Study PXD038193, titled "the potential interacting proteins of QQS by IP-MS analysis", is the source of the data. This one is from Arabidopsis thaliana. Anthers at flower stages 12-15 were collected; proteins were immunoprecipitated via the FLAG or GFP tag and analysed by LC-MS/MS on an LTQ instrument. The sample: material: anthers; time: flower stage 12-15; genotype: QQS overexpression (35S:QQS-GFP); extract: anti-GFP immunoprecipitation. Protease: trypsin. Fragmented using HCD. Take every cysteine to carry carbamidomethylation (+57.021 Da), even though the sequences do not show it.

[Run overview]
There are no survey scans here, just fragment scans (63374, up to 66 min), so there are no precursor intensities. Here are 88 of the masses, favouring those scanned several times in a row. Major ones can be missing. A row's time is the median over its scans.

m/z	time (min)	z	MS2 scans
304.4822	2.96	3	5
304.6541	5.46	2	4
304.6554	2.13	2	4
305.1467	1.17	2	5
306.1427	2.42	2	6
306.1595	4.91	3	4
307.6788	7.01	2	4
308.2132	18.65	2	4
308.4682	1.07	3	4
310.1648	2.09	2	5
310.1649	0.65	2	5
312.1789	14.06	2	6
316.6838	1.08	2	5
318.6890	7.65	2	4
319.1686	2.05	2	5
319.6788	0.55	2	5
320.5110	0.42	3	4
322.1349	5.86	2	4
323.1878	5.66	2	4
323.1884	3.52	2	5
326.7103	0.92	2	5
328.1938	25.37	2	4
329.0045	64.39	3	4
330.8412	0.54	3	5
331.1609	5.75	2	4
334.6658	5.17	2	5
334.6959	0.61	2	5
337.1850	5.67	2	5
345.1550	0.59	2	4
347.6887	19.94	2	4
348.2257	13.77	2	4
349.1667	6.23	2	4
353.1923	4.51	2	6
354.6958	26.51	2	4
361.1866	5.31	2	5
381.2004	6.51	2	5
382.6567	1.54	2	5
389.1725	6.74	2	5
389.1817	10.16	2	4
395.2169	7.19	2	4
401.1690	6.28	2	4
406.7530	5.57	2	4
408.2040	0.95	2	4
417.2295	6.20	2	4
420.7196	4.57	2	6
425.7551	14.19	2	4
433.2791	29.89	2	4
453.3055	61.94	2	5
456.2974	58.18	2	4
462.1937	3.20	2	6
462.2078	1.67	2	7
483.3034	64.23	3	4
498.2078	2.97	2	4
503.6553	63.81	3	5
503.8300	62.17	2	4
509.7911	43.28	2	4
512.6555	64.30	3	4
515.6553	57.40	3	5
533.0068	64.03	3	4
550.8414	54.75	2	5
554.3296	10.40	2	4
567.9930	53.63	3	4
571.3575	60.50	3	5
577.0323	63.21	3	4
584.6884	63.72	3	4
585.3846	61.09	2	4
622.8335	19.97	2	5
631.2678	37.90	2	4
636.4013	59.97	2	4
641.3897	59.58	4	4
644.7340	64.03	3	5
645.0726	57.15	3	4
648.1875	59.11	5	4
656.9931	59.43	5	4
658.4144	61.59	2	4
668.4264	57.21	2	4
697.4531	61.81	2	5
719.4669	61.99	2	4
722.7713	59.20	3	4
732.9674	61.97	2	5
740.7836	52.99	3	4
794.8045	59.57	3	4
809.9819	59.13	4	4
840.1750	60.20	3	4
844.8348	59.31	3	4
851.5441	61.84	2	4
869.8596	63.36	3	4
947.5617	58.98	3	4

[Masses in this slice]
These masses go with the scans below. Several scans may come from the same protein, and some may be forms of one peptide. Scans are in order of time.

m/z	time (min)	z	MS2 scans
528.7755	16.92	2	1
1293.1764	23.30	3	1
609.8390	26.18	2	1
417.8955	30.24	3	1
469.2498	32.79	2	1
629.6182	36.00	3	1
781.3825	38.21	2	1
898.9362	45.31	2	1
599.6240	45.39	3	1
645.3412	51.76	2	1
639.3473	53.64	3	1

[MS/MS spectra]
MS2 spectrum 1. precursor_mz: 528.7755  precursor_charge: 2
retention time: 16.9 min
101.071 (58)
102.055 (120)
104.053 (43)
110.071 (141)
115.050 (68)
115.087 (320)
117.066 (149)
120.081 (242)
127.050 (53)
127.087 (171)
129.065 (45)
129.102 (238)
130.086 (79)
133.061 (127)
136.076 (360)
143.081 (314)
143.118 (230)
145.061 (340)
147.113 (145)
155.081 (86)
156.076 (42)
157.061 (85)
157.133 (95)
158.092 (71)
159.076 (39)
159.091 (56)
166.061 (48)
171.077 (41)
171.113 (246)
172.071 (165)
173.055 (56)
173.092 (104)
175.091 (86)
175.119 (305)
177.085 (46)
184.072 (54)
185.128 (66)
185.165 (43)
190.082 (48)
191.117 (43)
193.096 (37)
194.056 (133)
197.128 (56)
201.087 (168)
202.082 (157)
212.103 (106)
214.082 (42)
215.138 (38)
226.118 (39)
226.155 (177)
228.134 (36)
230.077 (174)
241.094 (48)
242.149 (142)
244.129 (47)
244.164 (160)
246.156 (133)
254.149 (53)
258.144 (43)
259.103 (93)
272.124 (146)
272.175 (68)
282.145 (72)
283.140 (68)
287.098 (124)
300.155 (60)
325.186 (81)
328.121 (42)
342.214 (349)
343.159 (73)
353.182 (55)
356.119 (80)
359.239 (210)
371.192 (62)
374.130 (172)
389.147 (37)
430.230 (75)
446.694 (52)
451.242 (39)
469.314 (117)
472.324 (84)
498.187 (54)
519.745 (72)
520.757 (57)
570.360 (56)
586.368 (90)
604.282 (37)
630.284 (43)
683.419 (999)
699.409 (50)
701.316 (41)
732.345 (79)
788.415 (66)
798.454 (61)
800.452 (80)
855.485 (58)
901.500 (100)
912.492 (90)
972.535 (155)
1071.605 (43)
Candidate: SGGGDPNILAR
Assignment confidence: very high, 99%
From: Mitochondrial import receptor subunit TOM9-2 (TOM9-2, Q9FNC9)
Explained peaks:
  117.066 a2
  127.050 b2-H2O
  145.061 b2
  158.092 y1-NH3
  172.071 internal GGG
  175.119 y1
  184.072 b3-H2O
  202.082 b3
  230.077 internal GGD
  241.094 b4-H2O
  246.156 y2
  259.103 b4
  287.098 internal GGGD
  325.186 internal PNI
  342.214 y6++
  356.119 b5-H2O
  359.239 y3
  374.130 b5
  472.324 y4
  586.368 y5
  683.419 y6
  912.492 y9

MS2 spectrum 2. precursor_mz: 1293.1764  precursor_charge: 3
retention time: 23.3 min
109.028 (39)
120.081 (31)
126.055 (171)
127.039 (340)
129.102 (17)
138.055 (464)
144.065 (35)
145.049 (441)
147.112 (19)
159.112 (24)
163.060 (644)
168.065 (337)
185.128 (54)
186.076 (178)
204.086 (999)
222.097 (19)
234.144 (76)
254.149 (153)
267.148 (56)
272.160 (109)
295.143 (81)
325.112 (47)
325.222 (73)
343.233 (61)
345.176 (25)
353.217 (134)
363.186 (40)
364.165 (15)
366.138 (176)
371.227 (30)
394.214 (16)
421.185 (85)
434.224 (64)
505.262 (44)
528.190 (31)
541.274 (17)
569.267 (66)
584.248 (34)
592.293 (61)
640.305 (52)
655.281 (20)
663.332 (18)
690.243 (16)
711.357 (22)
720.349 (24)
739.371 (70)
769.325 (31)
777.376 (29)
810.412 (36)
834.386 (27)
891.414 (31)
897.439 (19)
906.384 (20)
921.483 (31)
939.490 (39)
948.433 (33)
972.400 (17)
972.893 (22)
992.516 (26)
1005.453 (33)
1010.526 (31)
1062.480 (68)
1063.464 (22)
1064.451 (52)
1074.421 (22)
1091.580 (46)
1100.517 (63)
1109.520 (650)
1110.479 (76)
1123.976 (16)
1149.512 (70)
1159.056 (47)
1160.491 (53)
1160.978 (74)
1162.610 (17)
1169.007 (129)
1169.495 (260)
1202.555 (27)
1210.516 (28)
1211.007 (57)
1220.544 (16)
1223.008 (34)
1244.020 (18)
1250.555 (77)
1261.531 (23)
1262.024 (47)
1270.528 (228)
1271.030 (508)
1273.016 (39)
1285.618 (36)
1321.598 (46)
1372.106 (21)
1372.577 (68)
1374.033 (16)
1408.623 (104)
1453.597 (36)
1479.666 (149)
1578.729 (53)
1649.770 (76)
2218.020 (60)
Candidate: FFVTN[+1540.5285]TSCCGVGTHNAYGCGK
Assignment confidence: high, 90%
From: GDSL esterase/lipase ESM1 (ESM1, Q9LJG3)
Explained peaks:
  120.081 immonium F
  129.102 y1-H2O
  138.055 oxonium HexNAc fragment
  144.065 oxonium HexNAc fragment
  147.112 y1
  168.065 oxonium HexNAc-2H2O
  186.076 oxonium HexNAc-H2O
  204.086 oxonium HexNAc
  267.148 a2
  295.143 b2
  364.165 y3
  366.138 oxonium HexHexNAc
  394.214 b3
  421.185 y4
  528.190 oxonium Hex2HexNAc
  584.248 y5
  655.281 y6
  769.325 y7
  906.384 y8
  972.400 y18++
  1064.451 y10
  1169.007 Y0++
  1220.544 y12
  1270.528 Y1++
  1271.030 Y1++ iso1

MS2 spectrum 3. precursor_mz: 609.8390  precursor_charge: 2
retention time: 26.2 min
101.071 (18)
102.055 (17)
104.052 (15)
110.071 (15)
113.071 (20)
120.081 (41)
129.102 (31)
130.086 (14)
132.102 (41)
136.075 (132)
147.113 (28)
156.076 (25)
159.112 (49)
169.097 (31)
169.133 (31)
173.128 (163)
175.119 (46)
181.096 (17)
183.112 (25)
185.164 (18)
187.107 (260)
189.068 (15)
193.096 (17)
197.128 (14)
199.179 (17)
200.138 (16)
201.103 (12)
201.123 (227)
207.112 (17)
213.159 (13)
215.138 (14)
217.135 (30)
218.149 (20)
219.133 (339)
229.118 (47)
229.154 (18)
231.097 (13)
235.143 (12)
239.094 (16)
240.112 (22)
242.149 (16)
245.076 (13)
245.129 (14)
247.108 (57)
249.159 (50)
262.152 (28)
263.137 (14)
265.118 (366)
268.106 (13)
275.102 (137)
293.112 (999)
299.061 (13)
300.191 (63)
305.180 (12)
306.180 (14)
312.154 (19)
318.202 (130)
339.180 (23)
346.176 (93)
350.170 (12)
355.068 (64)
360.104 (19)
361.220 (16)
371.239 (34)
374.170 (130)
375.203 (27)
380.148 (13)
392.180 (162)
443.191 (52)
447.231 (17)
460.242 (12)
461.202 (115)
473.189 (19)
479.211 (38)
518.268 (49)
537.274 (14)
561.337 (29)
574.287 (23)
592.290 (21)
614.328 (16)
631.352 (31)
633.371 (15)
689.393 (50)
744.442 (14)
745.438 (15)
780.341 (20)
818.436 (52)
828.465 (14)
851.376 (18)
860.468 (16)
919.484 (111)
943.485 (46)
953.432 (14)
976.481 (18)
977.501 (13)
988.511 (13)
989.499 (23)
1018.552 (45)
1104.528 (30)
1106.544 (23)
Candidate: SLVTEQSLVSR
Assignment confidence: very high, 99%
From: Protein transport protein SEC31 homolog B (SEC31B, Q8L611)
Explained peaks:
  101.071 immonium Q
  102.055 immonium E
  173.128 a2
  175.119 y1
  183.112 b2-H2O
  201.123 b2
  262.152 y2
  300.191 b3
  361.220 y3
  460.242 y8++
  561.337 y5
  689.393 y6
  818.436 y7
  919.484 y8
  1018.552 y9

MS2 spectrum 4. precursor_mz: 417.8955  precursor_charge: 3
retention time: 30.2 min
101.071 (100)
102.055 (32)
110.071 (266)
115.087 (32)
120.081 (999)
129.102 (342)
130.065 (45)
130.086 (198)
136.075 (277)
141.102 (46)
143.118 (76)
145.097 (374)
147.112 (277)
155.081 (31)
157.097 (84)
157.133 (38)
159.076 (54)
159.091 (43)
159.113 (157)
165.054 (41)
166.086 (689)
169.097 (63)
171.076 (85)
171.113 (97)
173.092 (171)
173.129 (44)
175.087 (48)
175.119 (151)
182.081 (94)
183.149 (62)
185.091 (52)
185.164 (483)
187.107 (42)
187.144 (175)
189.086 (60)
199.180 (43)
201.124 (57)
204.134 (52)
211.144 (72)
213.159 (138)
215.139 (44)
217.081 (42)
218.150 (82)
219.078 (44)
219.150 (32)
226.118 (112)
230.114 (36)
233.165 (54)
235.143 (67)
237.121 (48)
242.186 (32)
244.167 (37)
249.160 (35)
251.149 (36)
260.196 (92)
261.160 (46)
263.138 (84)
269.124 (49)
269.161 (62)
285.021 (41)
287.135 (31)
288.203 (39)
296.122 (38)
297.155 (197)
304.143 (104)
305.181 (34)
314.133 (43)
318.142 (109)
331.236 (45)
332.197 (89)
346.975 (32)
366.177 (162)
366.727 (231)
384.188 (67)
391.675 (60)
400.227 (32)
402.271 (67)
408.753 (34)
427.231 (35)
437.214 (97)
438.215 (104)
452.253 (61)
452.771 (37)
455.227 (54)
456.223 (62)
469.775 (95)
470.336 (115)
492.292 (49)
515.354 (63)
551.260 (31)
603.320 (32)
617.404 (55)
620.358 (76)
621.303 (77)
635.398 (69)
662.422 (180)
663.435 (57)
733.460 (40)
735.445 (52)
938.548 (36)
Candidate: PSEPSHFPLLK
Assignment confidence: very high, 99%
From: Protein transport protein SEC31 homolog B (SEC31B, Q8L611)
Explained peaks:
  102.055 immonium E
  110.071 immonium H
  120.081 immonium F
  129.102 y1-H2O
  130.086 y1-NH3
  147.112 y1
  157.097 a2
  185.091 b2
  187.144 y3++
  242.186 y2-H2O
  260.196 y2
  296.122 b3-H2O
  314.133 b3
  318.142 b6++
  391.675 b7++
  469.775 y8++
  470.336 y4
  617.404 y5
  938.548 y8

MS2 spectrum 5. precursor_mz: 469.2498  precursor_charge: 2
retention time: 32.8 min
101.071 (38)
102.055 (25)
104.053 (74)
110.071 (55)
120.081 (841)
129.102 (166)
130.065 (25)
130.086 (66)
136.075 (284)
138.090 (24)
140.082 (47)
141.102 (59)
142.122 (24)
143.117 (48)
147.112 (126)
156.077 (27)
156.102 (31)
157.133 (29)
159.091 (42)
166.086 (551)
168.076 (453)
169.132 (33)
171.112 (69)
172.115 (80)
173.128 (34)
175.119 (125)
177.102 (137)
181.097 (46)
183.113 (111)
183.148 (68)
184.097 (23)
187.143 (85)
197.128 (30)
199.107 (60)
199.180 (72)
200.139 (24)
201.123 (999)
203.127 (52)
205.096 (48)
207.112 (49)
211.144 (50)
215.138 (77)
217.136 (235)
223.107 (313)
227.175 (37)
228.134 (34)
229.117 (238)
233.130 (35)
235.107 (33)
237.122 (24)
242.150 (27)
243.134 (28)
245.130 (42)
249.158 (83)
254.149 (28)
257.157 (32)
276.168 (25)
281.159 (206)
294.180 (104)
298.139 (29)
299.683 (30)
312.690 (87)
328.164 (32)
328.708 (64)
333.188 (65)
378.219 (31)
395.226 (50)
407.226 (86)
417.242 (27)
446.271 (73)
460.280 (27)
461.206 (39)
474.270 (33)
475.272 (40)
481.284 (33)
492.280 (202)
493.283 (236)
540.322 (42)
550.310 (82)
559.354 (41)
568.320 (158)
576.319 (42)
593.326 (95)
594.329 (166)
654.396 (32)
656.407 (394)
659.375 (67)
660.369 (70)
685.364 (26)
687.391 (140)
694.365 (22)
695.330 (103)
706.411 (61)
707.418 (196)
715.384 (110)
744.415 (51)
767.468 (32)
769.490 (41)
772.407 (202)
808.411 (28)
Candidate: RPVGASFGF
Assignment confidence: high, 95%
From: Protein transport protein SEC31 homolog B (SEC31B, Q8L611)
Explained peaks:
  120.081 immonium F
  166.086 y1
  205.096 y2-H2O
  223.107 y2
  228.134 internal VGA
  254.149 internal PVG
  481.284 b5
  540.322 a6
  550.310 b6-H2O
  568.320 b6
  687.391 a7
  715.384 b7
  744.415 a8
  772.407 b8

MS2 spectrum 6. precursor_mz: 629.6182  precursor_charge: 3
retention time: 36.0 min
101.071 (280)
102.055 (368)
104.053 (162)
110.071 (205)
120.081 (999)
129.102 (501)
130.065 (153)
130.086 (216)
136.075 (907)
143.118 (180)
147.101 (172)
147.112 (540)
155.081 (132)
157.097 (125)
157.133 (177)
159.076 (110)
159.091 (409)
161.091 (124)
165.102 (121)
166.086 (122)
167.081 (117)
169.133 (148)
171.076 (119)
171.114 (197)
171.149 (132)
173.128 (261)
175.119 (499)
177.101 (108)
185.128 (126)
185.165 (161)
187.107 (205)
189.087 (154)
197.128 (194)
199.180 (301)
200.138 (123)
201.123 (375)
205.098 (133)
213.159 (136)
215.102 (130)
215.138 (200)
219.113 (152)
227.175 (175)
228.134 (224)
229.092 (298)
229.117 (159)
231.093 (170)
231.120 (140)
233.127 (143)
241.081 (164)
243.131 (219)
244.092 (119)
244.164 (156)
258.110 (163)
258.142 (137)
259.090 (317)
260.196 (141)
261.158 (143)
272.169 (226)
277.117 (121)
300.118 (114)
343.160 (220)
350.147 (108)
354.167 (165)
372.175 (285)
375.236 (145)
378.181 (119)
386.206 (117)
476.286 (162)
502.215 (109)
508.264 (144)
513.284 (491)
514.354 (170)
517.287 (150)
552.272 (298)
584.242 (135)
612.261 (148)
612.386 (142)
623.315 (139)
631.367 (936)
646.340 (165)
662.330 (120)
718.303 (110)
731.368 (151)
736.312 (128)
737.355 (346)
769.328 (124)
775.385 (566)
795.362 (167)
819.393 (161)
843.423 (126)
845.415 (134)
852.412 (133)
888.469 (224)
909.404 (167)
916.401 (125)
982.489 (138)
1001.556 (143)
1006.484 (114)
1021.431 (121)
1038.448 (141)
Candidate: TSEFEAAIENGDM[+15.9949]TSLR
Assignment confidence: very high, 99%
From: Protein transport protein SEC31 homolog B (SEC31B, Q8L611)
Explained peaks:
  102.055 immonium E
  104.053 immonium M
  120.081 immonium F
  161.091 a2
  171.076 b2-H2O
  175.119 y1
  189.087 b2
  300.118 b3-H2O
  375.236 y3
  476.286 y4
  623.315 y5
  718.303 b7-H2O
  731.368 y7-CH4SO
  736.312 b7
  795.362 y7
  909.404 y8
  1021.431 y9-NH3
  1038.448 y9

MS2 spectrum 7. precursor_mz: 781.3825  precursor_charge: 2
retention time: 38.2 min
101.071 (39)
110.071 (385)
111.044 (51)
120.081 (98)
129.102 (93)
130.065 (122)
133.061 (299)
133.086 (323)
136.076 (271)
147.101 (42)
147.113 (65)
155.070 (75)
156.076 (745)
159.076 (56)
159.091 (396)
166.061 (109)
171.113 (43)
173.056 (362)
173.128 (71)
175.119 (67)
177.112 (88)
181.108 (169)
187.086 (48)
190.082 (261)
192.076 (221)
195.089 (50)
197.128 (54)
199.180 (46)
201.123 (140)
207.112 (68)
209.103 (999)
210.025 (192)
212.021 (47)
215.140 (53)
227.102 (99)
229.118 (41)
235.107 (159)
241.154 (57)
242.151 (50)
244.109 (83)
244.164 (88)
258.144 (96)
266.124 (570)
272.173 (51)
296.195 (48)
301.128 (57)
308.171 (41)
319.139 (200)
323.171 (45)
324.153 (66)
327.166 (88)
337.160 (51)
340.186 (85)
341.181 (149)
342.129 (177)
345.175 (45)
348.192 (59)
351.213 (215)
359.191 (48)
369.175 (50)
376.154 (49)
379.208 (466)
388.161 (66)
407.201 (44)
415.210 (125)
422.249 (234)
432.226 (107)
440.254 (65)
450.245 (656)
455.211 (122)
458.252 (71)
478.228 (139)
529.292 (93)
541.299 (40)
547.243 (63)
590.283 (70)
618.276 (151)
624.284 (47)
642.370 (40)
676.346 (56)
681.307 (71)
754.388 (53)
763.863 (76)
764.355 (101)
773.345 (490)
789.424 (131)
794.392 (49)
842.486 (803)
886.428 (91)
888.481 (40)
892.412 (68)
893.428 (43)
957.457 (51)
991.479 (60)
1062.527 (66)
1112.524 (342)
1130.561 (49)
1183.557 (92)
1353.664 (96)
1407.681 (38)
Candidate: AHGLAPEIPEDLYH
Assignment confidence: very high, 99%
From: Small ribosomal subunit protein uS15z (RPS13A, P59223) (or a close relative)
Explained peaks:
  110.071 immonium H
  136.076 immonium Y
  156.076 y1
  171.113 internal GL
  181.108 a2
  195.089 internal HG
  201.123 internal DL-CO
  209.103 b2
  227.102 internal PE
  229.118 internal DL
  242.151 internal GLA
  266.124 b3
  301.128 y2-H2O
  308.171 internal HGL
  319.139 y2
  340.186 internal PEI
  342.129 internal PED
  351.213 a4
  379.208 b4
  422.249 a5
  432.226 y3
  450.245 b5
  455.211 internal IPED
  529.292 b6-H2O
  618.276 internal PEDLY
  676.346 b7
  681.307 internal PEIPED
  773.345 y6
  789.424 b8
  886.428 y7
  1112.524 y9
  1183.557 y10
  1353.664 y12

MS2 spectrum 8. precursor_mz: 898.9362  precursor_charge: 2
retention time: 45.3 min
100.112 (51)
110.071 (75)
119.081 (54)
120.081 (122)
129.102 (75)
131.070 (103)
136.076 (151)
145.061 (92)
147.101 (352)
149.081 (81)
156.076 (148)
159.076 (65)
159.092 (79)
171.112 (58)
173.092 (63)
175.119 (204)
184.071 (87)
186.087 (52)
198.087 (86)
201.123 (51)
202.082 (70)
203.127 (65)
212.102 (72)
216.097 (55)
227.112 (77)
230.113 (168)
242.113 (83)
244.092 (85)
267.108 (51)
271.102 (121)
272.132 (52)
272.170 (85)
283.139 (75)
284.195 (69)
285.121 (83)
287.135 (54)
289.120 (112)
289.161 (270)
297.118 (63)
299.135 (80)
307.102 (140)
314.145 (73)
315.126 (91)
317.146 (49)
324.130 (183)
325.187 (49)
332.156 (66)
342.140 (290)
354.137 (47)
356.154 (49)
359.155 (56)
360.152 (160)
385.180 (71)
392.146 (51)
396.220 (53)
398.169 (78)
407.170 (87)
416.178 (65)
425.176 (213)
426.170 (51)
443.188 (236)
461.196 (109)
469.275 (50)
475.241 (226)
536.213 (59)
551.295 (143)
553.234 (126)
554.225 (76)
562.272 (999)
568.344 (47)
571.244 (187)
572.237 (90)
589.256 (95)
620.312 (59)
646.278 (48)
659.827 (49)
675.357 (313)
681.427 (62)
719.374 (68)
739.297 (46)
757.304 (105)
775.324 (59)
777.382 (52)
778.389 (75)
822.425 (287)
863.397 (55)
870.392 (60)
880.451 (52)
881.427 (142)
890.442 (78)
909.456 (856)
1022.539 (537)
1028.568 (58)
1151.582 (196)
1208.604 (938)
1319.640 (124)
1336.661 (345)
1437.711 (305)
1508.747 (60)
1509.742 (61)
Candidate: GSGSATQGEISFISWNR
Assignment confidence: very high, 99%
From: Protein transport protein SEC31 homolog B (SEC31B, Q8L611)
Explained peaks:
  120.081 immonium F
  145.061 b2
  159.076 internal SA
  159.092 immonium W
  173.092 internal AT
  175.119 y1
  184.071 b3-H2O
  186.087 internal QG
  198.087 internal GSA-H2O
  201.123 internal IS
  202.082 b3
  212.102 internal TQ-H2O
  216.097 internal GSA
  230.113 internal TQ
  271.102 b4-H2O
  272.132 y2-NH3
  287.135 internal TQG
  289.161 y2
  317.146 internal GSAT
  332.156 a5
  342.140 b5-H2O
  360.152 b5
  416.178 internal TQGE
  443.188 b6-H2O
  461.196 b6
  475.241 y3
  562.272 y4
  571.244 b7-H2O
  589.256 b7
  646.278 b8
  659.827 y11-H2O++
  675.357 y5
  757.304 b9-H2O
  775.324 b9
  822.425 y6
  870.392 b10-H2O
  909.456 y7
  1022.539 y8
  1151.582 y9
  1208.604 y10
  1319.640 y11-NH3
  1336.661 y11
  1437.711 y12
  1508.747 y13
  1509.742 y13 iso1

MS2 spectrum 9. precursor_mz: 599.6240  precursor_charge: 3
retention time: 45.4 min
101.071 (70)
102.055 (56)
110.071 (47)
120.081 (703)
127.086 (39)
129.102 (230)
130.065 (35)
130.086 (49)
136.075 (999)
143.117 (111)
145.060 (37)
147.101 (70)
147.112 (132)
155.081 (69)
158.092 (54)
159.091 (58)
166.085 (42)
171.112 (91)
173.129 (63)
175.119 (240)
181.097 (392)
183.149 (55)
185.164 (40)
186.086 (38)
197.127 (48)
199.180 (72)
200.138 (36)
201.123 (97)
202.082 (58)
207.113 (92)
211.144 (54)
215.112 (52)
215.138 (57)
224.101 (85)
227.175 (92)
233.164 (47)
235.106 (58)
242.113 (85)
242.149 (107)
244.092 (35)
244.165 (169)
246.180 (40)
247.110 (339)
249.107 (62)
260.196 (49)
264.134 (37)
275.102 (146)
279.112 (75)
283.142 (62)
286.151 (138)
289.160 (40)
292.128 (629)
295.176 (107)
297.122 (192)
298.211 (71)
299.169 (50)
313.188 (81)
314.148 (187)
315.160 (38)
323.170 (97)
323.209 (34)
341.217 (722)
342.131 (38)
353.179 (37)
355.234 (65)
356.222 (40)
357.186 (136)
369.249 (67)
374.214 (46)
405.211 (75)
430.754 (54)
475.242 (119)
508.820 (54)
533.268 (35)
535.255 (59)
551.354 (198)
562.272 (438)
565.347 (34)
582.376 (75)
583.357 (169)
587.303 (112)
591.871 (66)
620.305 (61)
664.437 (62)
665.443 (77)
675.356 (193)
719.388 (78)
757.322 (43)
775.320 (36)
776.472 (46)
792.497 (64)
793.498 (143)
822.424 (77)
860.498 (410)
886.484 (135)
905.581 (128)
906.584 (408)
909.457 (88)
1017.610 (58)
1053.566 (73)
The same neutral mass as scan 8, at another charge and at about the same time. Shared peaks include that scan's b9, y1, y2, y3, y4, y5, y6 and y7.
Candidate: GSGSATQGEISFISWNR
Assignment confidence: very high, 99%
From: Protein transport protein SEC31 homolog B (SEC31B, Q8L611)
Explained peaks:
  101.071 immonium Q
  102.055 immonium E
  120.081 immonium F
  145.060 b2
  158.092 y1-NH3
  159.091 immonium W
  175.119 y1
  202.082 b3
  289.160 y2
  475.242 y3
  562.272 y4
  675.356 y5
  775.320 b9
  822.424 y6
  909.457 y7
Likely co-fragmented peptide: YQIQIPLPPK [z=2] - y1 147.112, y2 244.165, b2 292.128, y3 341.217, b3 405.211, b4 533.268, y5 551.354, y6 664.437, y7 792.497, y8 905.581

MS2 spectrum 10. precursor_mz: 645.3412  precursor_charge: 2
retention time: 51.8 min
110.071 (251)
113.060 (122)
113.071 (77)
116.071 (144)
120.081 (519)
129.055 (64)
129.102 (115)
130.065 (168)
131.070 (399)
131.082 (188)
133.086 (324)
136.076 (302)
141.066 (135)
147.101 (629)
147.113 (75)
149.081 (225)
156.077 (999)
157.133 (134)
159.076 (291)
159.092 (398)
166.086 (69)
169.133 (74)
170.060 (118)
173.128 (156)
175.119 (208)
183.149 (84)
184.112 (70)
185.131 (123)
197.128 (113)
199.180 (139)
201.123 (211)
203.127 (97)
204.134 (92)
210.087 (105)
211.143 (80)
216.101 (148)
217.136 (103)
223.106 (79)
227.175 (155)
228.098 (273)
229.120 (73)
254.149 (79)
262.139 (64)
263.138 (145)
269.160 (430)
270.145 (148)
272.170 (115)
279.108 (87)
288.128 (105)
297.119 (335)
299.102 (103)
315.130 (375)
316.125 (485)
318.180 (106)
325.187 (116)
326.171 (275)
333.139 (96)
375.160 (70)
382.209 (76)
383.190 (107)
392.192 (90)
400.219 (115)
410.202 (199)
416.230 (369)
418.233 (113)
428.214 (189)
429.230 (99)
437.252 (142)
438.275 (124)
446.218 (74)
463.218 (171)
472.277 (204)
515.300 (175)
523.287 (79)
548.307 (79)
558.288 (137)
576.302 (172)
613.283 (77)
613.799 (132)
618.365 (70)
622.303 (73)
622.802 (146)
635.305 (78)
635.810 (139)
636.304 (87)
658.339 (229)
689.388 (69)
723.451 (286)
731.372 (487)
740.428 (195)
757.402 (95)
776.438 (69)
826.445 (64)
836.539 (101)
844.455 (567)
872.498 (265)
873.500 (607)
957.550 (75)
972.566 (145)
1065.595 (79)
Candidate: GTSSILSEVFLH
Assignment confidence: very high, 99%
From: Protein transport protein SEC31 homolog B (SEC31B, Q8L611)
Explained peaks:
  110.071 immonium H
  120.081 immonium F
  131.082 a2
  141.066 b2-H2O
  156.077 y1
  159.076 b2
  228.098 b3-H2O
  269.160 y2
  315.130 b4-H2O
  333.139 b4
  416.230 y3
  428.214 b5-H2O
  446.218 b5
  463.218 internal SEVF
  515.300 y4
  731.372 y6
  826.445 y7-H2O
  844.455 y7
  957.550 y8

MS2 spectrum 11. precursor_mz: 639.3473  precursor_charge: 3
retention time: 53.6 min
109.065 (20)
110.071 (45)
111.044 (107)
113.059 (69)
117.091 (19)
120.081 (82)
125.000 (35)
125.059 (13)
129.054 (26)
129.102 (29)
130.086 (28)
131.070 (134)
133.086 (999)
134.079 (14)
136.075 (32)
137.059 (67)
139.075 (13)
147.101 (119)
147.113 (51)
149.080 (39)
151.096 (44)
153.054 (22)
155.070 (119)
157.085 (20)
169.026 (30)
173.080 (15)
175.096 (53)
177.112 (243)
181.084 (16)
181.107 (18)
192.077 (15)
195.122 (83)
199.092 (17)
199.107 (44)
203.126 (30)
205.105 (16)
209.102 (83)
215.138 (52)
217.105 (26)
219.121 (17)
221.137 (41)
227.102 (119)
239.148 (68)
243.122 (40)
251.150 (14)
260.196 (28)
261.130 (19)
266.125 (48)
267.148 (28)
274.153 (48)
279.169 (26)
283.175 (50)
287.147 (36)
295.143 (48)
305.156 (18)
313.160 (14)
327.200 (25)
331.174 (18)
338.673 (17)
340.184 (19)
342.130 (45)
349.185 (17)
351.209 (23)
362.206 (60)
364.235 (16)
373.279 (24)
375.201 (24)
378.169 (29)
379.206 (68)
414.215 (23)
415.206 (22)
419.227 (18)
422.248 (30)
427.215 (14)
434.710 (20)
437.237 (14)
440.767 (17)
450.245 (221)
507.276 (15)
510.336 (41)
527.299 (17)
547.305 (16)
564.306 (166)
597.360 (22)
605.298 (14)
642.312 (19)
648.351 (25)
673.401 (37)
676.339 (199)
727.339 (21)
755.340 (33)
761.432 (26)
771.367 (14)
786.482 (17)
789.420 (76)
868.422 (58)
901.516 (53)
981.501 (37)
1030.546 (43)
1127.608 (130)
Compared with scan 7, this peptide measures about 354.27 Da heavier. Shared peaks include scan 7's b2, b3, b4, b5, b7 and b8. Moved by the same mass: scan 7's y1 to 510.336 (y4 here), y2 to 673.401 (y5 here), y3 to 786.482 (y6 here), y6 to 1127.608 (y9 here).
Candidate: AHGLAPEIPEDLYHLIK
Assignment confidence: very high, 99%
From: Small ribosomal subunit protein uS15z (RPS13A, P59223) (or a close relative)
Explained peaks:
  110.071 immonium H
  129.102 y1-H2O
  130.086 y1-NH3
  136.075 immonium Y
  147.113 y1
  181.107 a2
  209.102 b2
  260.196 y2
  266.125 b3
  274.153 b6++
  338.673 b7++
  340.184 internal PEI
  342.130 internal PED
  364.235 internal HLI
  373.279 y3
  379.206 b4
  414.215 internal LYH
  422.248 a5
  437.237 internal PEIP
  450.245 b5
  507.276 y8-NH3++
  510.336 y4
  527.299 internal LYHL
  547.305 b6
  564.306 y9++
  673.401 y5
  676.339 b7
  761.432 a8
  786.482 y6
  789.420 b8
  901.516 y7
  1030.546 y8
  1127.608 y9

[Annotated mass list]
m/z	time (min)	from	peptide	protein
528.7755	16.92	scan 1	SGGGDPNILAR	TOM9-2
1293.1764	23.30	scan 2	FFVTN[+1540.5285]TSCCGVGTHNAYGCGK	ESM1
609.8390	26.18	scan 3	SLVTEQSLVSR	SEC31B
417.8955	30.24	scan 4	PSEPSHFPLLK	SEC31B
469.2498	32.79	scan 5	RPVGASFGF	SEC31B
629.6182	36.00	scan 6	TSEFEAAIENGDM[+15.9949]TSLR	SEC31B
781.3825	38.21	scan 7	AHGLAPEIPEDLYH	RPS13A (or a close relative)
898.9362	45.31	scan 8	GSGSATQGEISFISWNR	SEC31B
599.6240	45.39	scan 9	GSGSATQGEISFISWNR	SEC31B
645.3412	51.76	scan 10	GTSSILSEVFLH	SEC31B
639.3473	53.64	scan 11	AHGLAPEIPEDLYHLIK	RPS13A (or a close relative)

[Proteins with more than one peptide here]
- Scans 3, 4, 5, 6, 8, 9 and 10: 6 peptides of Protein transport protein SEC31 homolog B (SEC31B, Q8L611). These scans cover residues 155-182, 362-370 and 385-424 of its 1104 residues.
- Scans 7 and 11: 2 peptides of Small ribosomal subunit protein uS15z (RPS13A, P59223). These scans cover residues 77-93 of its 151 residues. Each could also come from a close relative.